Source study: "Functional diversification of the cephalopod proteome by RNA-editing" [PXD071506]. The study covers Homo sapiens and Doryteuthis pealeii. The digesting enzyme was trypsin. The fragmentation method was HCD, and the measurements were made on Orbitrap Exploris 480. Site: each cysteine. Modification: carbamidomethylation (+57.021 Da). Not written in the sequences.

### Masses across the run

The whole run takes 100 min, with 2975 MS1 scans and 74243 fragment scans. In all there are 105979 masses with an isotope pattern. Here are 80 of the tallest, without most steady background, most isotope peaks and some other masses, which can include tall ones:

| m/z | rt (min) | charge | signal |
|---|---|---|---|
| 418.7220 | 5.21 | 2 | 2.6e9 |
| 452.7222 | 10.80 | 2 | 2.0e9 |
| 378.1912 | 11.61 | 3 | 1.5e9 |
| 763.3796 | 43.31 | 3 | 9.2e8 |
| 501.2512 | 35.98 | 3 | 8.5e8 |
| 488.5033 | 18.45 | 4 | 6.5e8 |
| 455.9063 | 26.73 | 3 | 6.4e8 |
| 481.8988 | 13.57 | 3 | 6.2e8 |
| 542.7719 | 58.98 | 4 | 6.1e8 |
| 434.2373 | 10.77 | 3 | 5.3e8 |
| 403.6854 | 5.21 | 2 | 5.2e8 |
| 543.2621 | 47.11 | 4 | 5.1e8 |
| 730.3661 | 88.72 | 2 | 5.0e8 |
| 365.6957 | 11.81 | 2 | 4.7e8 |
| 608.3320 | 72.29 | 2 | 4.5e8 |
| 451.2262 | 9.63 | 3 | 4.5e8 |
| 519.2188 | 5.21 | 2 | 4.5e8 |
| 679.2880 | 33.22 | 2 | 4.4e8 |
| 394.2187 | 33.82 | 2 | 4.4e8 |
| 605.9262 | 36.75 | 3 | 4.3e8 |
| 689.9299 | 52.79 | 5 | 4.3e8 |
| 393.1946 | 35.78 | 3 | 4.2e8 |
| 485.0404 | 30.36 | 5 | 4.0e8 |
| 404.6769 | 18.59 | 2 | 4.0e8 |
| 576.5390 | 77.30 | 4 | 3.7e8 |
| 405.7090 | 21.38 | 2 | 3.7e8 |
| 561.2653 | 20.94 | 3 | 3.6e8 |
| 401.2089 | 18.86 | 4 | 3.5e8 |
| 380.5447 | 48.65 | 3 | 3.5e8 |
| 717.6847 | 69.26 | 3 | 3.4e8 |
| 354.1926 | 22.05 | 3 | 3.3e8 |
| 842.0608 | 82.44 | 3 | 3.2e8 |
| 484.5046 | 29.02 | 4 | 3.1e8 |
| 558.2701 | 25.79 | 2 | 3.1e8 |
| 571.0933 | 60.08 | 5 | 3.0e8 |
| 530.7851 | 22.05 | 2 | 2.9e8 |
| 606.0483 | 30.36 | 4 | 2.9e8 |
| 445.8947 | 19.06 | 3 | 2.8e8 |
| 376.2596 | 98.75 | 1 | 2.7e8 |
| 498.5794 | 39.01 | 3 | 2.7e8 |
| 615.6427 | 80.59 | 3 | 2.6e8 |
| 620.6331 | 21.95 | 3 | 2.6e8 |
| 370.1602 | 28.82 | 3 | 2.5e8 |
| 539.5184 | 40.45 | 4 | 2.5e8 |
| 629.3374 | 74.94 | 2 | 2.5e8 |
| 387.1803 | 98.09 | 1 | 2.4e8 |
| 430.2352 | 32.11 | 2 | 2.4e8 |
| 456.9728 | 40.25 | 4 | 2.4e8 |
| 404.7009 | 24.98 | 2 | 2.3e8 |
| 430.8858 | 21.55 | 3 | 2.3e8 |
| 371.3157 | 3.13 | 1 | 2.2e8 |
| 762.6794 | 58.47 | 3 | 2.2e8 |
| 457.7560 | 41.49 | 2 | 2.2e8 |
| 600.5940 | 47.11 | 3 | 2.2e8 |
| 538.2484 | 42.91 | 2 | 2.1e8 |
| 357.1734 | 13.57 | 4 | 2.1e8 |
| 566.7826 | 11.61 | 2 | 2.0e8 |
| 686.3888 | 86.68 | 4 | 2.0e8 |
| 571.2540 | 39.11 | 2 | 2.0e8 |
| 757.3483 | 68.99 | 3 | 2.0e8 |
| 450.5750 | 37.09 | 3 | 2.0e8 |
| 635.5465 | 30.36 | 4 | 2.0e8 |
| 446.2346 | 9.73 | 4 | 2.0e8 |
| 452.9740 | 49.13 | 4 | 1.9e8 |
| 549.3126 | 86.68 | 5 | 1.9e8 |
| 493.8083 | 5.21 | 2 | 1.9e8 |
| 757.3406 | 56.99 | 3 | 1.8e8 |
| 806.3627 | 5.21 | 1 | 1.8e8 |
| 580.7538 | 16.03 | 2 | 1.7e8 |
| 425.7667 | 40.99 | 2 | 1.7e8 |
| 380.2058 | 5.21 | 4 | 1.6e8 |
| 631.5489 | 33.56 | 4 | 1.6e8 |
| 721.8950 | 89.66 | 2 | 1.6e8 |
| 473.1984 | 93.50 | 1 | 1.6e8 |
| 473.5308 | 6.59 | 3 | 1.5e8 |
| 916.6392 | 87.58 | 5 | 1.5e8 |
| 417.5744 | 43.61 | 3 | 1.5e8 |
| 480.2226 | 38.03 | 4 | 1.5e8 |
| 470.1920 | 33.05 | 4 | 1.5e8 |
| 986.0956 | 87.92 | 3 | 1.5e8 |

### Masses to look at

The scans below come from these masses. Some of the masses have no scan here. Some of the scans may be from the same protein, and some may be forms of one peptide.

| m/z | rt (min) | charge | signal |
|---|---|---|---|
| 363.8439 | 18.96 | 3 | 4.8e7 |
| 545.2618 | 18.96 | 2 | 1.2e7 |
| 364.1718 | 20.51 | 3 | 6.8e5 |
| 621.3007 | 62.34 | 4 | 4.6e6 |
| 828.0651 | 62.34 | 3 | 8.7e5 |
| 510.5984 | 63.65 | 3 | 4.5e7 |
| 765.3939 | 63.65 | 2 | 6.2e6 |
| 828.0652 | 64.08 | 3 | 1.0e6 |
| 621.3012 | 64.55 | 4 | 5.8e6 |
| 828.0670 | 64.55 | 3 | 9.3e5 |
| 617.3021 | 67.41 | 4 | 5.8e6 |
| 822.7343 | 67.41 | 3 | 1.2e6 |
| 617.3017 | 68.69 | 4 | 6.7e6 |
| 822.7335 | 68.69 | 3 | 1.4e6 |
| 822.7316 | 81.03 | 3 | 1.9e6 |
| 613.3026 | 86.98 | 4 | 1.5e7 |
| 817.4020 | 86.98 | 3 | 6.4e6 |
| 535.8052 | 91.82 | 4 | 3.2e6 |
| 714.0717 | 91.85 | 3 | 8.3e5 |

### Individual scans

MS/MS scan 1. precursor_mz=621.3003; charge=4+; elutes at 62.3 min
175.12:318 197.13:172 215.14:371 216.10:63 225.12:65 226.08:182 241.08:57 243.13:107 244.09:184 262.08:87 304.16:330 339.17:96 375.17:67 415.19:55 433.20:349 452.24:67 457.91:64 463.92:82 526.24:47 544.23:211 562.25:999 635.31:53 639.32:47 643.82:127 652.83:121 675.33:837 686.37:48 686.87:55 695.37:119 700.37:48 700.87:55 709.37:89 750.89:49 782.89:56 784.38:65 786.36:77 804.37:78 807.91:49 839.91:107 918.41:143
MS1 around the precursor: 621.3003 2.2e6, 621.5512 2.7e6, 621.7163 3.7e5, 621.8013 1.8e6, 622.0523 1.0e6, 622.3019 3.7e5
Possible identities:
- EINEKSTKIM[Oxidation]NIM[Oxidation]NELEEER 99%
Source protein: Non-muscle myosin II heavy chain (Q8SWQ7, Doryteuthis pealeii)
Explained peaks:
175.12 318 y1
197.13 172 ?
215.14 371 a2
216.10 63 NE-CO internal
225.12 65 b2-H2O
226.08 182 NE-H2O internal
241.08 57 ?
243.13 107 b2
244.09 184 NE internal
262.08 87 M[Oxidation]N internal
304.16 330 y2
339.17 96 b3-H2O
375.17 67 IM[Oxidation]N internal
415.19 55 y3-H2O
433.20 349 y3
452.24 67 ?
457.91 64 ?
463.92 82 ?
526.24 47 ?
544.23 211 y4-H2O
562.25 999 y4
635.31 53 ?
639.32 47 ?
643.82 127 b11-H2O^2
652.83 121 b11^2
675.33 837 y5
686.37 48 ?
686.87 55 ?
695.37 119 ?
700.37 48 b12-H2O^2
700.87 55 b12-H2O^2 isotope
709.37 89 b12^2
750.89 49 ?
782.89 56 b13^2
784.38 65 b7-H2O
786.36 77 y6-H2O
804.37 78 y6
807.91 49 ?
839.91 107 b14^2
918.41 143 y7

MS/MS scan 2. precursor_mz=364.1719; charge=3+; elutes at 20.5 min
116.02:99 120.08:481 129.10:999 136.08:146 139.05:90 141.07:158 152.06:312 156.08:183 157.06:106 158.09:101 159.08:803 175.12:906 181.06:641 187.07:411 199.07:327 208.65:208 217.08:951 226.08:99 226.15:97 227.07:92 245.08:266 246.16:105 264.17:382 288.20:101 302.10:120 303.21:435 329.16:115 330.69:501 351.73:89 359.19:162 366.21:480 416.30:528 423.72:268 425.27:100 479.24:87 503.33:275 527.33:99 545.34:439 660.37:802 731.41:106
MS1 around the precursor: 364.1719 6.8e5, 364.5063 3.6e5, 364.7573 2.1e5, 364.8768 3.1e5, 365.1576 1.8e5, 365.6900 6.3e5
Possible identities:
- DEN[Deamidated]ADEIKR 99%
Source protein: Non-muscle myosin II heavy chain (Q8SWQ7, Doryteuthis pealeii)
Explained peaks:
116.02 99 ?
120.08 481 ?
129.10 999 ?
136.08 146 ?
139.05 90 ?
141.07 158 ?
152.06 312 ?
156.08 183 ?
157.06 106 ?
158.09 101 y1-NH3
159.08 803 N[Deamidated]A-CO internal
175.12 906 y1
181.06 641 ?
187.07 411 N[Deamidated]A internal
199.07 327 ?
208.65 208 y3^2
217.08 951 a2
226.08 99 ?
226.15 97 ?
227.07 92 b2-H2O
245.08 266 b2
246.16 105 ?
264.17 382 y4-H2O^2
288.20 101 ?
302.10 120 N[Deamidated]AD internal
303.21 435 y2
329.16 115 ?
330.69 501 y5^2
351.73 89 ?
359.19 162 ?
366.21 480 y6^2
416.30 528 y3
423.72 268 y7^2
425.27 100 ?
479.24 87 y8-H2O^2
503.33 275 ?
527.33 99 y4-H2O
545.34 439 y4
660.37 802 y5
731.41 106 y6

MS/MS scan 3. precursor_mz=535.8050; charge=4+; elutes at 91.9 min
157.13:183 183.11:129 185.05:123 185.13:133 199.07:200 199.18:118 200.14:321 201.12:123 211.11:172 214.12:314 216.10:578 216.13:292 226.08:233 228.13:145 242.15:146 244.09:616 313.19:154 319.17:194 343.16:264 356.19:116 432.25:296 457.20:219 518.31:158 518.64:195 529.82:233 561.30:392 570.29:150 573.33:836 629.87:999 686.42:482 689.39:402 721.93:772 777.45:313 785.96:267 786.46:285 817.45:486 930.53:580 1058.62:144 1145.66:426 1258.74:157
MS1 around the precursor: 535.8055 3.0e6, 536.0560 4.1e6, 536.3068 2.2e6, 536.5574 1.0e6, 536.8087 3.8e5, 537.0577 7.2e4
Possible identities:
- NEVNLQAIISKLQKELSGR 99%
Source protein: Non-muscle myosin II heavy chain (Q8SWQ7, Doryteuthis pealeii)
Explained peaks:
157.13 183 AI-CO internal
183.11 129 IS-H2O internal
185.05 123 ?
185.13 133 AI internal
199.07 200 ?
199.18 118 ?
200.14 321 NL-CO internal
201.12 123 IS internal
211.11 172 ?
214.12 314 VN internal
216.10 578 a2
216.13 292 SK internal
226.08 233 b2-H2O
228.13 145 NL internal
242.15 146 LQ internal
244.09 616 b2
313.19 154 LQA internal
319.17 194 y3
343.16 264 b3
356.19 116 NLQ internal
432.25 296 y4
457.20 219 b4
518.31 158 ?
518.64 195 ?
529.82 233 y9^2
561.30 392 y5
570.29 150 b5
573.33 836 y10^2
629.87 999 y11^2
686.42 482 y12^2
689.39 402 y6
721.93 772 y13^2
777.45 313 y14-NH3^2
785.96 267 y14^2
786.46 285 y14^2 isotope
817.45 486 y7
930.53 580 y8
1058.62 144 y9
1145.66 426 y10
1258.74 157 y11

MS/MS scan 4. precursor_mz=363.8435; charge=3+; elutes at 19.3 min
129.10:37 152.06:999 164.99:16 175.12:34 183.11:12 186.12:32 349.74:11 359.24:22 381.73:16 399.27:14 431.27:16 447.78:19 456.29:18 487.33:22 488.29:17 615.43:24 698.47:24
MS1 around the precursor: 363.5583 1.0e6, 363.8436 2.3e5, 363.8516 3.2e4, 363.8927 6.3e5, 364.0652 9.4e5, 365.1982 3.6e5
Possible identities:
- DENADEIKR 60%
Source protein: Non-muscle myosin II heavy chain (Q8SWQ7, Doryteuthis pealeii), if the peptide is right
Explained peaks:
129.10 37 ?
152.06 999 ?
164.99 16 ?
175.12 34 y1
183.11 12 ?
186.12 32 ?
349.74 11 ?
359.24 22 ?
381.73 16 ?
399.27 14 y3-NH3
431.27 16 ?
447.78 19 ?
456.29 18 ?
487.33 22 ?
488.29 17 ?
615.43 24 ?
698.47 24 ?

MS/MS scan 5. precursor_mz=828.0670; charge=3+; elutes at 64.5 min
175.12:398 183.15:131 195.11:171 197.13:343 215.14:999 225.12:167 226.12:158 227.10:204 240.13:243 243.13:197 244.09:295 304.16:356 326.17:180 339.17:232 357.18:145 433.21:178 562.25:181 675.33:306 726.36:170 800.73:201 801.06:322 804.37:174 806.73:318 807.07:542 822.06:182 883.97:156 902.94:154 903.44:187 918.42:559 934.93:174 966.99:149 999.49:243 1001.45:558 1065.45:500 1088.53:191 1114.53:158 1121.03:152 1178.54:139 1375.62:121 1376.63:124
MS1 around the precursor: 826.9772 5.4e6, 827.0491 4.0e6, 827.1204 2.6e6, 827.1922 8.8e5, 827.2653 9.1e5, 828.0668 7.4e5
Same neutral mass as scan 1, in a different charge state, but 2 min later. Shared peaks include that scan's b2, y1, y2, y3, y4, y5, y6 and y7.
Possible identities:
- EINEKSTKIM[Oxidation]NIM[Oxidation]NELEEER 99%
Source protein: Non-muscle myosin II heavy chain (Q8SWQ7, Doryteuthis pealeii)
Explained peaks:
175.12 398 y1
183.15 131 ?
195.11 171 ?
197.13 343 ?
215.14 999 a2
225.12 167 b2-H2O
226.12 158 ?
227.10 204 ?
240.13 243 ?
243.13 197 b2
244.09 295 NE internal
304.16 356 y2
326.17 180 ?
339.17 232 b3-H2O
357.18 145 b3
433.21 178 y3
562.25 181 y4
675.33 306 y5
726.36 170 ?
800.73 201 ?
801.06 322 ?
804.37 174 y6
806.73 318 parent-CH4SO^3
807.07 542 parent-CH4SO^3 isotope
822.06 182 parent-H2O^3
883.97 156 ?
902.94 154 y15-CH4SO^2
903.44 187 y15-CH4SO^2 isotope
918.42 559 y7
934.93 174 y15^2
966.99 149 ?
999.49 243 ?
1001.45 558 y8-CH4SO
1065.45 500 y8
1088.53 191 ?
1114.53 158 y9-CH4SO
1121.03 152 ?
1178.54 139 y9
1375.62 121 y11-CH4SO
1376.63 124 y11-CH4SO isotope

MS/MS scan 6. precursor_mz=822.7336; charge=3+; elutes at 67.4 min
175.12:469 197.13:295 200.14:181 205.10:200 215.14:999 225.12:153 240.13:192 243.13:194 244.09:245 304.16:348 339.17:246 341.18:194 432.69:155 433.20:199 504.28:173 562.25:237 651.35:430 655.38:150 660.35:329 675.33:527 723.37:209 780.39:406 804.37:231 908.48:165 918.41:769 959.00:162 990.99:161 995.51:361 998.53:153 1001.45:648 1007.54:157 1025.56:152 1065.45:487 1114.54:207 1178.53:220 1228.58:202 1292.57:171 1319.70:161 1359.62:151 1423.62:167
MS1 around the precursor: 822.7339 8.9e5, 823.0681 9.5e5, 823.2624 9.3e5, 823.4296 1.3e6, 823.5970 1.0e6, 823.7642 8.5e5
Relative to scan 1, the neutral mass is about 15.99 Da lighter. Shared peaks include that scan's b2, y1, y2, y3, y4, y5, y6 and y7.
Possible identities:
- EINEKSTKIMNIM[Oxidation]NELEEER 99%
Source protein: Non-muscle myosin II heavy chain (Q8SWQ7, Doryteuthis pealeii)
Explained peaks:
175.12 469 y1
197.13 295 ?
200.14 181 ?
205.10 200 ?
215.14 999 a2
225.12 153 b2-H2O
240.13 192 ?
243.13 194 b2
244.09 245 NE internal
304.16 348 y2
339.17 246 b3-H2O
341.18 194 ?
432.69 155 ?
433.20 199 y3
504.28 173 ?
562.25 237 y4
651.35 430 ?
655.38 150 ?
660.35 329 ?
675.33 527 y5
723.37 209 ?
780.39 406 ?
804.37 231 y6
908.48 165 ?
918.41 769 y7
959.00 162 y16-CH4SO^2
990.99 161 y16^2
995.51 361 ?
998.53 153 ?
1001.45 648 y8-CH4SO
1007.54 157 ?
1025.56 152 b9-H2O
1065.45 487 y8
1114.54 207 y9-CH4SO
1178.53 220 y9
1228.58 202 y10-CH4SO
1292.57 171 y10
1319.70 161 ?
1359.62 151 y11-CH4SO
1423.62 167 y11

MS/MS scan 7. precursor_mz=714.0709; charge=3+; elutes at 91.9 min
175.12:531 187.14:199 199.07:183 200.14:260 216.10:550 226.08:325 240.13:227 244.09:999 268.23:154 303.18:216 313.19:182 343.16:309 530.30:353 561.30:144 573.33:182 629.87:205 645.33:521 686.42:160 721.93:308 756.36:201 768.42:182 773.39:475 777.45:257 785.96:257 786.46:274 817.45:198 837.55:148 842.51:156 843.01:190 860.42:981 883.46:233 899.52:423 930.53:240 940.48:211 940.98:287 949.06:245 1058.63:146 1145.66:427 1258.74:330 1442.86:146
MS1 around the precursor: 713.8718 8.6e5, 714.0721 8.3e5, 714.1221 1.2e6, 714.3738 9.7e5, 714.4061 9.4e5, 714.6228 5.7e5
Same neutral mass as scan 3, at another charge and at about the same time. The peaks in common include scan 3's y9, y10, y10^2, y11, y11^2, y12^2, y13^2 and y14^2.
Possible identities:
- NEVNLQAIISKLQKELSGR 99%
Source protein: Non-muscle myosin II heavy chain (Q8SWQ7, Doryteuthis pealeii)
Explained peaks:
175.12 531 y1
187.14 199 ?
199.07 183 ?
200.14 260 ?
216.10 550 a2
226.08 325 b2-H2O
240.13 227 ?
244.09 999 b2
268.23 154 ?
303.18 216 ?
313.19 182 LQA internal
343.16 309 b3
530.30 353 ?
561.30 144 y5
573.33 182 y10^2
629.87 205 y11^2
645.33 521 ?
686.42 160 y12^2
721.93 308 y13^2
756.36 201 ?
768.42 182 ?
773.39 475 ?
777.45 257 y14-NH3^2
785.96 257 y14^2
786.46 274 y14^2 isotope
817.45 198 y7
837.55 148 ?
842.51 156 y15^2
843.01 190 y15^2 isotope
860.42 981 ?
883.46 233 ?
899.52 423 y16^2
930.53 240 y8
940.48 211 ?
940.98 287 ?
949.06 245 y17^2
1058.63 146 y9
1145.66 427 y10
1258.74 330 y11
1442.86 146 y13

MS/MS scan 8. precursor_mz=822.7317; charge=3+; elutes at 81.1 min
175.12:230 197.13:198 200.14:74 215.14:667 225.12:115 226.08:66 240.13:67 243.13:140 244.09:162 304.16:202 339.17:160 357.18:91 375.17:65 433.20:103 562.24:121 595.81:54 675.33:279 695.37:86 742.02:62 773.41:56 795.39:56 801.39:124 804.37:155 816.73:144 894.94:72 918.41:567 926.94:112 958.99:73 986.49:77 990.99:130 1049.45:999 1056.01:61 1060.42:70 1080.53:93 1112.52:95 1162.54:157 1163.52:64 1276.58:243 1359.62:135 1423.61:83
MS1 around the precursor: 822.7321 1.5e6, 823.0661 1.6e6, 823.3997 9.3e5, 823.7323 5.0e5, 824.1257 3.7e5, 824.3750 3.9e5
The same precursor as scan 6, but 14 min later. A modification may sit on another residue here, which would move the fragments between the two sites. Recurring here: that scan's y2, y3, y4, y5, y6, y7, y11 and y16^2.
Possible identities:
- EINEKSTKIM[Oxidation]NIMNELEEER 99%
Source protein: Non-muscle myosin II heavy chain (Q8SWQ7, Doryteuthis pealeii)
Explained peaks:
175.12 230 y1
197.13 198 ?
200.14 74 ?
215.14 667 a2
225.12 115 b2-H2O
226.08 66 NE-H2O internal
240.13 67 ?
243.13 140 b2
244.09 162 NE internal
304.16 202 y2
339.17 160 b3-H2O
357.18 91 b3
375.17 65 IM[Oxidation]N internal
433.20 103 y3
562.24 121 y4
595.81 54 b10^2
675.33 279 y5
695.37 86 ?
742.02 62 y18^3
773.41 56 ?
795.39 56 ?
801.39 124 ?
804.37 155 y6
816.73 144 parent-H2O^3
894.94 72 y15-CH4SO^2
918.41 567 y7
926.94 112 y15^2
958.99 73 y16-CH4SO^2
986.49 77 ?
990.99 130 y16^2
1049.45 999 y8
1056.01 61 ?
1060.42 70 ?
1080.53 93 y18-CH4SO^2
1112.52 95 y18^2
1162.54 157 y9
1163.52 64 ?
1276.58 243 y10
1359.62 135 y11-CH4SO
1423.61 83 y11

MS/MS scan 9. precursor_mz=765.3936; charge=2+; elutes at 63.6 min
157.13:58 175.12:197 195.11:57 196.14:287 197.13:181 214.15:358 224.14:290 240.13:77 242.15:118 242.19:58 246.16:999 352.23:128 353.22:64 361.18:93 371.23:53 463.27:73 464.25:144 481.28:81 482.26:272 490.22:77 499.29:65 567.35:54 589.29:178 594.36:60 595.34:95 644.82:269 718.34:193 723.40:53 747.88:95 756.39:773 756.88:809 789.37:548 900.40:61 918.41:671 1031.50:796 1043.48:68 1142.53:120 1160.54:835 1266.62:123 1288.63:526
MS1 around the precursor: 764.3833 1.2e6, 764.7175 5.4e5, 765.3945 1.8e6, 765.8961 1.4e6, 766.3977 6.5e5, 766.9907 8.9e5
Possible identities:
- QLKELEAEVEDAR 99%
Source protein: Non-muscle myosin II heavy chain (Q8SWQ7, Doryteuthis pealeii)
Explained peaks:
157.13 58 ?
175.12 197 y1
195.11 57 ?
196.14 287 ?
197.13 181 ?
214.15 358 a2
224.14 290 b2-H2O
240.13 77 ?
242.15 118 b2
242.19 58 LK internal
246.16 999 y2
352.23 128 b3-H2O
353.22 64 b3-NH3
361.18 93 y3
371.23 53 LKE internal
463.27 73 ?
464.25 144 ?
481.28 81 b4-H2O
482.26 272 b4-NH3
490.22 77 y4
499.29 65 b4
567.35 54 ?
589.29 178 y5
594.36 60 b5-H2O
595.34 95 b5-NH3
644.82 269 y11^2
718.34 193 y6
723.40 53 b6-H2O
747.88 95 ?
756.39 773 parent-H2O^2
756.88 809 parent-NH3^2
789.37 548 y7
900.40 61 y8-H2O
918.41 671 y8
1031.50 796 y9
1043.48 68 ?
1142.53 120 y10-H2O
1160.54 835 y10
1266.62 123 b11-H2O
1288.63 526 y11

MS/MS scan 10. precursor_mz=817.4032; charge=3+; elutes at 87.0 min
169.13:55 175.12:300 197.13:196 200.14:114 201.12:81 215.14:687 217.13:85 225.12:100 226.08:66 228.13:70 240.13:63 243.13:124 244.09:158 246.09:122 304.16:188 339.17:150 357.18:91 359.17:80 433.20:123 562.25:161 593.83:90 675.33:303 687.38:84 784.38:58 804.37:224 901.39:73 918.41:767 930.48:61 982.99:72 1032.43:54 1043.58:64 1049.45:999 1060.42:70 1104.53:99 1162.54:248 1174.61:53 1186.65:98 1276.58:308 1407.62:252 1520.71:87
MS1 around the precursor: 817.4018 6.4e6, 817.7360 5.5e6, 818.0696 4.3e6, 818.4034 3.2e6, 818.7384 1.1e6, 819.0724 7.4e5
Compared with scan 8, the neutral mass is about 15.99 Da lighter. Recurring here: that scan's y3, y4, y5, y6, y7, y8, y9 and y10. Shifted by that mass, divided by the ion's charge: scan 8's y11 to 1407.62, y16^2 to 982.99, y18^2 to 1104.53.
Possible identities:
- EINEKSTKIMNIMNELEEER 99%
Source protein: Non-muscle myosin II heavy chain (Q8SWQ7, Doryteuthis pealeii)
Explained peaks:
169.13 55 ?
175.12 300 y1
197.13 196 ?
200.14 114 IN-CO internal
201.12 81 ?
215.14 687 a2
217.13 85 ?
225.12 100 b2-H2O
226.08 66 NE-H2O internal
228.13 70 IN internal
240.13 63 ?
243.13 124 b2
244.09 158 NE internal
246.09 122 MN internal
304.16 188 y2
339.17 150 b3-H2O
357.18 91 b3
359.17 80 IMN internal
433.20 123 y3
562.25 161 y4
593.83 90 ?
675.33 303 y5
687.38 84 ?
784.38 58 b7-H2O
804.37 224 y6
901.39 73 y7-NH3
918.41 767 y7
930.48 61 b8
982.99 72 y16^2
1032.43 54 y8-NH3
1043.58 64 b9
1049.45 999 y8
1060.42 70 ?
1104.53 99 y18^2
1162.54 248 y9
1174.61 53 b10
1186.65 98 ?
1276.58 308 y10
1407.62 252 y11
1520.71 87 y12

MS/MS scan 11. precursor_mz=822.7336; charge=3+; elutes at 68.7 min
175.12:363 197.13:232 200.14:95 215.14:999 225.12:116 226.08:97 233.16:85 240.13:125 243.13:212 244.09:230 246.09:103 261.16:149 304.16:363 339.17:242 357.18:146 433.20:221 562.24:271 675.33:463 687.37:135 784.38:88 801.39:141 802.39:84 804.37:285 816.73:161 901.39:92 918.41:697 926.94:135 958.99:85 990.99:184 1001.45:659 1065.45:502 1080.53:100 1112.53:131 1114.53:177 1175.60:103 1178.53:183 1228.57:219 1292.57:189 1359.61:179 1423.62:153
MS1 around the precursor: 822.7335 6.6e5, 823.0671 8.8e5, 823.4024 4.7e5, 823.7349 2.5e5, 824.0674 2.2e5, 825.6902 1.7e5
Same precursor as scan 6. Recurring here: that scan's y5, y6, y7, y8, y9, y10, y11 and y16^2.
Possible identities:
- EINEKSTKIMNIM[Oxidation]NELEEER 99%
Source protein: Non-muscle myosin II heavy chain (Q8SWQ7, Doryteuthis pealeii)
Explained peaks:
175.12 363 y1
197.13 232 ?
200.14 95 ?
215.14 999 a2
225.12 116 b2-H2O
226.08 97 NE-H2O internal
233.16 85 ?
240.13 125 ?
243.13 212 b2
244.09 230 NE internal
246.09 103 MN internal
261.16 149 ?
304.16 363 y2
339.17 242 b3-H2O
357.18 146 b3
433.20 221 y3
562.24 271 y4
675.33 463 y5
687.37 135 ?
784.38 88 b7-H2O
801.39 141 parent-CH4SO^3
802.39 84 b7
804.37 285 y6
816.73 161 parent-H2O^3
901.39 92 y7-NH3
918.41 697 y7
926.94 135 y15^2
958.99 85 y16-CH4SO^2
990.99 184 y16^2
1001.45 659 y8-CH4SO
1065.45 502 y8
1080.53 100 y18-CH4SO^2
1112.53 131 y18^2
1114.53 177 y9-CH4SO
1175.60 103 ?
1178.53 183 y9
1228.57 219 y10-CH4SO
1292.57 189 y10
1359.61 179 y11-CH4SO
1423.62 153 y11

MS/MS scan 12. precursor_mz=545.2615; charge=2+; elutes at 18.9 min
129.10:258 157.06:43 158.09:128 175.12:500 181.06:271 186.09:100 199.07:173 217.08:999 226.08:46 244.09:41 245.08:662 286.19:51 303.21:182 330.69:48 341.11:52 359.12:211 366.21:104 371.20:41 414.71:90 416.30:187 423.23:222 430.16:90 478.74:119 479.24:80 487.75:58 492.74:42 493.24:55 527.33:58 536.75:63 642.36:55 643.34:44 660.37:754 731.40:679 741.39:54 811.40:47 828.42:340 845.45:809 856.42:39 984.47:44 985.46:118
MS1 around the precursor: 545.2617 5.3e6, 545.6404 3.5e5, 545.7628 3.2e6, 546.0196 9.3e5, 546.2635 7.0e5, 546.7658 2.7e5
Relative to scan 2, the neutral mass is about 0.99 Da lighter. Shared peaks include scan 2's b2, y1, y2, y3, y5, y5^2, y6 and y6^2. Moved by the same mass, divided by the ion's charge: scan 2's y7^2 to 423.23.
Possible identities:
- DENADEIKR 99%
Source protein: Non-muscle myosin II heavy chain (Q8SWQ7, Doryteuthis pealeii)
Explained peaks:
129.10 258 ?
157.06 43 ?
158.09 128 y1-NH3
175.12 500 y1
181.06 271 ?
186.09 100 NA internal
199.07 173 ?
217.08 999 a2
226.08 46 EN-H2O internal
244.09 41 EN internal
245.08 662 b2
286.19 51 y2-NH3
303.21 182 y2
330.69 48 y5^2
341.11 52 b3-H2O
359.12 211 b3
366.21 104 y6^2
371.20 41 ?
414.71 90 y7-NH3^2
416.30 187 y3
423.23 222 y7^2
430.16 90 b4
478.74 119 y8-H2O^2
479.24 80 y8-NH3^2
487.75 58 y8^2
492.74 42 ?
493.24 55 ?
527.33 58 y4-H2O
536.75 63 parent-NH3^2
642.36 55 y5-H2O
643.34 44 y5-NH3
660.37 754 y5
731.40 679 y6
741.39 54 ?
811.40 47 ?
828.42 340 y7-NH3
845.45 809 y7
856.42 39 ?
984.47 44 ?
985.46 118 ?

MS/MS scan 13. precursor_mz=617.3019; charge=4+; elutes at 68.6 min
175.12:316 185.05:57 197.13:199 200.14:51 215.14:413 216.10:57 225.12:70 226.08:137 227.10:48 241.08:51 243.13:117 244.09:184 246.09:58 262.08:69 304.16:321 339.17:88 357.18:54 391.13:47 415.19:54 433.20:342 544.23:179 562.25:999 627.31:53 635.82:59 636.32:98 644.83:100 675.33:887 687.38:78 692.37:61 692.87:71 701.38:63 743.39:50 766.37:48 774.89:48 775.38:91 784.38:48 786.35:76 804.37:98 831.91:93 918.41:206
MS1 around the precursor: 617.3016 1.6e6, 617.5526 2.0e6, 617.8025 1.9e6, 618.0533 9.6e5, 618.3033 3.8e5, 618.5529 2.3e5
Same neutral mass as scan 6, at another charge. Recurring here: scan 6's b2, y1, y2, y3, y4, y5, y6 and y7.
Possible identities:
- EINEKSTKIMNIM[Oxidation]NELEEER 95%
Source protein: Non-muscle myosin II heavy chain (Q8SWQ7, Doryteuthis pealeii)
Explained peaks:
175.12 316 y1
185.05 57 ?
197.13 199 ?
200.14 51 ?
215.14 413 a2
216.10 57 NE-CO internal
225.12 70 b2-H2O
226.08 137 NE-H2O internal
227.10 48 ?
241.08 51 ?
243.13 117 b2
244.09 184 NE internal
246.09 58 MN internal
262.08 69 M[Oxidation]N internal
304.16 321 y2
339.17 88 b3-H2O
357.18 54 b3
391.13 47 M[Oxidation]NE internal
415.19 54 y3-H2O
433.20 342 y3
544.23 179 y4-H2O
562.25 999 y4
627.31 53 ?
635.82 59 b11-H2O^2
636.32 98 b11-NH3^2
644.83 100 b11^2
675.33 887 y5
687.38 78 ?
692.37 61 b12-H2O^2
692.87 71 b12-H2O^2 isotope
701.38 63 b12^2
743.39 50 ?
766.37 48 b13-NH3^2
774.89 48 b13^2
775.38 91 ?
784.38 48 b7-H2O
786.35 76 y6-H2O
804.37 98 y6
831.91 93 b14^2
918.41 206 y7

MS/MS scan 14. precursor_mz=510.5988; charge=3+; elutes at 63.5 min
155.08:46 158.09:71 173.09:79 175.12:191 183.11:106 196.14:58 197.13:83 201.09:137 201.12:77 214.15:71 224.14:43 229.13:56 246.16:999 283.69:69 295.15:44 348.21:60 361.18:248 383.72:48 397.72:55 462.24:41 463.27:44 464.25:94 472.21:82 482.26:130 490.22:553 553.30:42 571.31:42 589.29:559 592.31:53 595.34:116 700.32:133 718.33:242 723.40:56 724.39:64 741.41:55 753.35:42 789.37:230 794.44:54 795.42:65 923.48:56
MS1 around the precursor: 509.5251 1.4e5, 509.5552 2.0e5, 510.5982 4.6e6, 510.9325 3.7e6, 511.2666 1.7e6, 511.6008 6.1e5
The same neutral mass as scan 9, at another charge and at about the same time. The peaks in common include scan 9's y1, y2, y3, y4, y5, y6 and y7.
Possible identities:
- QLKELEAEVEDAR 99%
Source protein: Non-muscle myosin II heavy chain (Q8SWQ7, Doryteuthis pealeii)
Explained peaks:
155.08 46 ?
158.09 71 y1-NH3
173.09 79 EA-CO internal
175.12 191 y1
183.11 106 ?
196.14 58 ?
197.13 83 ?
201.09 137 EA internal
201.12 77 ?
214.15 71 a2
224.14 43 b2-H2O
229.13 56 y2-NH3
246.16 999 y2
283.69 69 ?
295.15 44 y5^2
348.21 60 ?
361.18 248 y3
383.72 48 ?
397.72 55 b7-H2O^2
462.24 41 b8-H2O^2
463.27 44 ?
464.25 94 ?
472.21 82 y4-H2O
482.26 130 b4-NH3
490.22 553 y4
553.30 42 ?
571.31 42 ?
589.29 559 y5
592.31 53 ?
595.34 116 b5-NH3
700.32 133 y6-H2O
718.33 242 y6
723.40 56 b6-H2O
724.39 64 b6-NH3
741.41 55 b6
753.35 42 ?
789.37 230 y7
794.44 54 b7-H2O
795.42 65 b7-NH3
923.48 56 b8-H2O

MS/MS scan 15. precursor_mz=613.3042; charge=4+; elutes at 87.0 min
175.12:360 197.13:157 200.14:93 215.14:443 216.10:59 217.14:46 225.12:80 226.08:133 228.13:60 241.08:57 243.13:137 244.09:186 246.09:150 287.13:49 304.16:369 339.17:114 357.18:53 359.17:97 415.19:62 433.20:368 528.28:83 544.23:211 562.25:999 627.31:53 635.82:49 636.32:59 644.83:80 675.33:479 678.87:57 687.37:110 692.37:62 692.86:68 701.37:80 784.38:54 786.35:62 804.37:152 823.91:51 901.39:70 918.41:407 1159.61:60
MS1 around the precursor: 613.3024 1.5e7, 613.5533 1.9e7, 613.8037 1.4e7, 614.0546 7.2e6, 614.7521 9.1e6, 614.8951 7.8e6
Same neutral mass as scan 10, in a different charge state and at about the same time. The peaks in common include scan 10's b3, y1, y2, y3, y4, y5, y6 and y7.
Possible identities:
- EINEKSTKIMNIMNELEEER 99%
Source protein: Non-muscle myosin II heavy chain (Q8SWQ7, Doryteuthis pealeii)
Explained peaks:
175.12 360 y1
197.13 157 ?
200.14 93 IN-CO internal
215.14 443 a2
216.10 59 NE-CO internal
217.14 46 ?
225.12 80 b2-H2O
226.08 133 NE-H2O internal
228.13 60 IN internal
241.08 57 ?
243.13 137 b2
244.09 186 NE internal
246.09 150 MN internal
287.13 49 y2-NH3
304.16 369 y2
339.17 114 b3-H2O
357.18 53 b3
359.17 97 IMN internal
415.19 62 y3-H2O
433.20 368 y3
528.28 83 ?
544.23 211 y4-H2O
562.25 999 y4
627.31 53 ?
635.82 49 b11-H2O^2
636.32 59 b11-NH3^2
644.83 80 b11^2
675.33 479 y5
678.87 57 ?
687.37 110 ?
692.37 62 b12-H2O^2
692.86 68 b12-NH3^2
701.37 80 b12^2
784.38 54 b7-H2O
786.35 62 y6-H2O
804.37 152 y6
823.91 51 b14^2
901.39 70 y7-NH3
918.41 407 y7
1159.61 60 ?

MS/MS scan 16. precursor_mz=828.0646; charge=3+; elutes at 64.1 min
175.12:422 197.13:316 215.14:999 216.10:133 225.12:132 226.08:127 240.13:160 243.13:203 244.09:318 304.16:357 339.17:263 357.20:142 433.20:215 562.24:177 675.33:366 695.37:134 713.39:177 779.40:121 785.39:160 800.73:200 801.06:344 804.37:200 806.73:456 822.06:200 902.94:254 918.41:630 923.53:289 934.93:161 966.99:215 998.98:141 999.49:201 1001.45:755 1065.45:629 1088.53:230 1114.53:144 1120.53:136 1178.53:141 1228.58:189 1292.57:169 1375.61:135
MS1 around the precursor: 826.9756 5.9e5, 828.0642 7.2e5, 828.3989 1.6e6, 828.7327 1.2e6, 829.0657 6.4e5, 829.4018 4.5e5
The same neutral mass as scan 1, at another charge, but 2 min later. The peaks in common include scan 1's b2, y1, y2, y3, y4, y5, y6 and y7.
Possible identities:
- EINEKSTKIM[Oxidation]NIM[Oxidation]NELEEER 99%
Source protein: Non-muscle myosin II heavy chain (Q8SWQ7, Doryteuthis pealeii)
Explained peaks:
175.12 422 y1
197.13 316 ?
215.14 999 a2
216.10 133 NE-CO internal
225.12 132 b2-H2O
226.08 127 NE-H2O internal
240.13 160 ?
243.13 203 b2
244.09 318 NE internal
304.16 357 y2
339.17 263 b3-H2O
357.20 142 ?
433.20 215 y3
562.24 177 y4
675.33 366 y5
695.37 134 ?
713.39 177 ?
779.40 121 ?
785.39 160 ?
800.73 200 ?
801.06 344 ?
804.37 200 y6
806.73 456 parent-CH4SO^3
822.06 200 parent-H2O^3
902.94 254 y15-CH4SO^2
918.41 630 y7
923.53 289 ?
934.93 161 y15^2
966.99 215 y16-CH4SO^2
998.98 141 y16^2
999.49 201 ?
1001.45 755 y8-CH4SO
1065.45 629 y8
1088.53 230 y18-CH4SO^2
1114.53 144 y9-CH4SO
1120.53 136 y18^2
1178.53 141 y9
1228.58 189 y10-CH4SO
1292.57 169 y10
1375.61 135 y11-CH4SO

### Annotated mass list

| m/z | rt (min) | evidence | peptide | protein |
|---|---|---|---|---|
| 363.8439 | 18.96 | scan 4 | DENADEIKR (uncertain) | Non-muscle myosin II heavy chain (Q8SWQ7), if the peptide is right |
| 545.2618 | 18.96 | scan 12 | DENADEIKR | Non-muscle myosin II heavy chain (Q8SWQ7) |
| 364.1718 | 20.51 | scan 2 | DEN[Deamidated]ADEIKR | Non-muscle myosin II heavy chain (Q8SWQ7) |
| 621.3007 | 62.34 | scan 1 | EINEKSTKIM[Oxidation]NIM[Oxidation]NELEEER | Non-muscle myosin II heavy chain (Q8SWQ7) |
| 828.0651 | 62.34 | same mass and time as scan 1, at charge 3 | EINEKSTKIM[Oxidation]NIM[Oxidation]NELEEER | Non-muscle myosin II heavy chain (Q8SWQ7) |
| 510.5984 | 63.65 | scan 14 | QLKELEAEVEDAR | Non-muscle myosin II heavy chain (Q8SWQ7) |
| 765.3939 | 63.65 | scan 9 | QLKELEAEVEDAR | Non-muscle myosin II heavy chain (Q8SWQ7) |
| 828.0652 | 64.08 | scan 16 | EINEKSTKIM[Oxidation]NIM[Oxidation]NELEEER | Non-muscle myosin II heavy chain (Q8SWQ7) |
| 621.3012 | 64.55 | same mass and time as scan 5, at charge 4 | EINEKSTKIM[Oxidation]NIM[Oxidation]NELEEER | Non-muscle myosin II heavy chain (Q8SWQ7) |
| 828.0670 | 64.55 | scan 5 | EINEKSTKIM[Oxidation]NIM[Oxidation]NELEEER | Non-muscle myosin II heavy chain (Q8SWQ7) |
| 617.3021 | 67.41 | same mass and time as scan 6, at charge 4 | EINEKSTKIMNIM[Oxidation]NELEEER | Non-muscle myosin II heavy chain (Q8SWQ7) |
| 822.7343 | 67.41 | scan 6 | EINEKSTKIMNIM[Oxidation]NELEEER | Non-muscle myosin II heavy chain (Q8SWQ7) |
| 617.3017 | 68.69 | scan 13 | EINEKSTKIMNIM[Oxidation]NELEEER | Non-muscle myosin II heavy chain (Q8SWQ7) |
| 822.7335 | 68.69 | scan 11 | EINEKSTKIMNIM[Oxidation]NELEEER | Non-muscle myosin II heavy chain (Q8SWQ7) |
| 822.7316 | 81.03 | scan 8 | EINEKSTKIM[Oxidation]NIMNELEEER | Non-muscle myosin II heavy chain (Q8SWQ7) |
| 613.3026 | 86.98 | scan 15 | EINEKSTKIMNIMNELEEER | Non-muscle myosin II heavy chain (Q8SWQ7) |
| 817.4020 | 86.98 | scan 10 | EINEKSTKIMNIMNELEEER | Non-muscle myosin II heavy chain (Q8SWQ7) |
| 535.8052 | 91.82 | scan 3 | NEVNLQAIISKLQKELSGR | Non-muscle myosin II heavy chain (Q8SWQ7) |
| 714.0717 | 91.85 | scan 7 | NEVNLQAIISKLQKELSGR | Non-muscle myosin II heavy chain (Q8SWQ7) |

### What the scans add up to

- Scans 1, 2, 3, 5, 6, 7, 8, 9, 10, 11, 12, 13, 14, 15 and 16: 4 peptides of Non-muscle myosin II heavy chain (Q8SWQ7, Doryteuthis pealeii). These scans cover residues 1478-1497, 1566-1593 and 1598-1610 of its 1964 residues. Scan 4 may belong here too.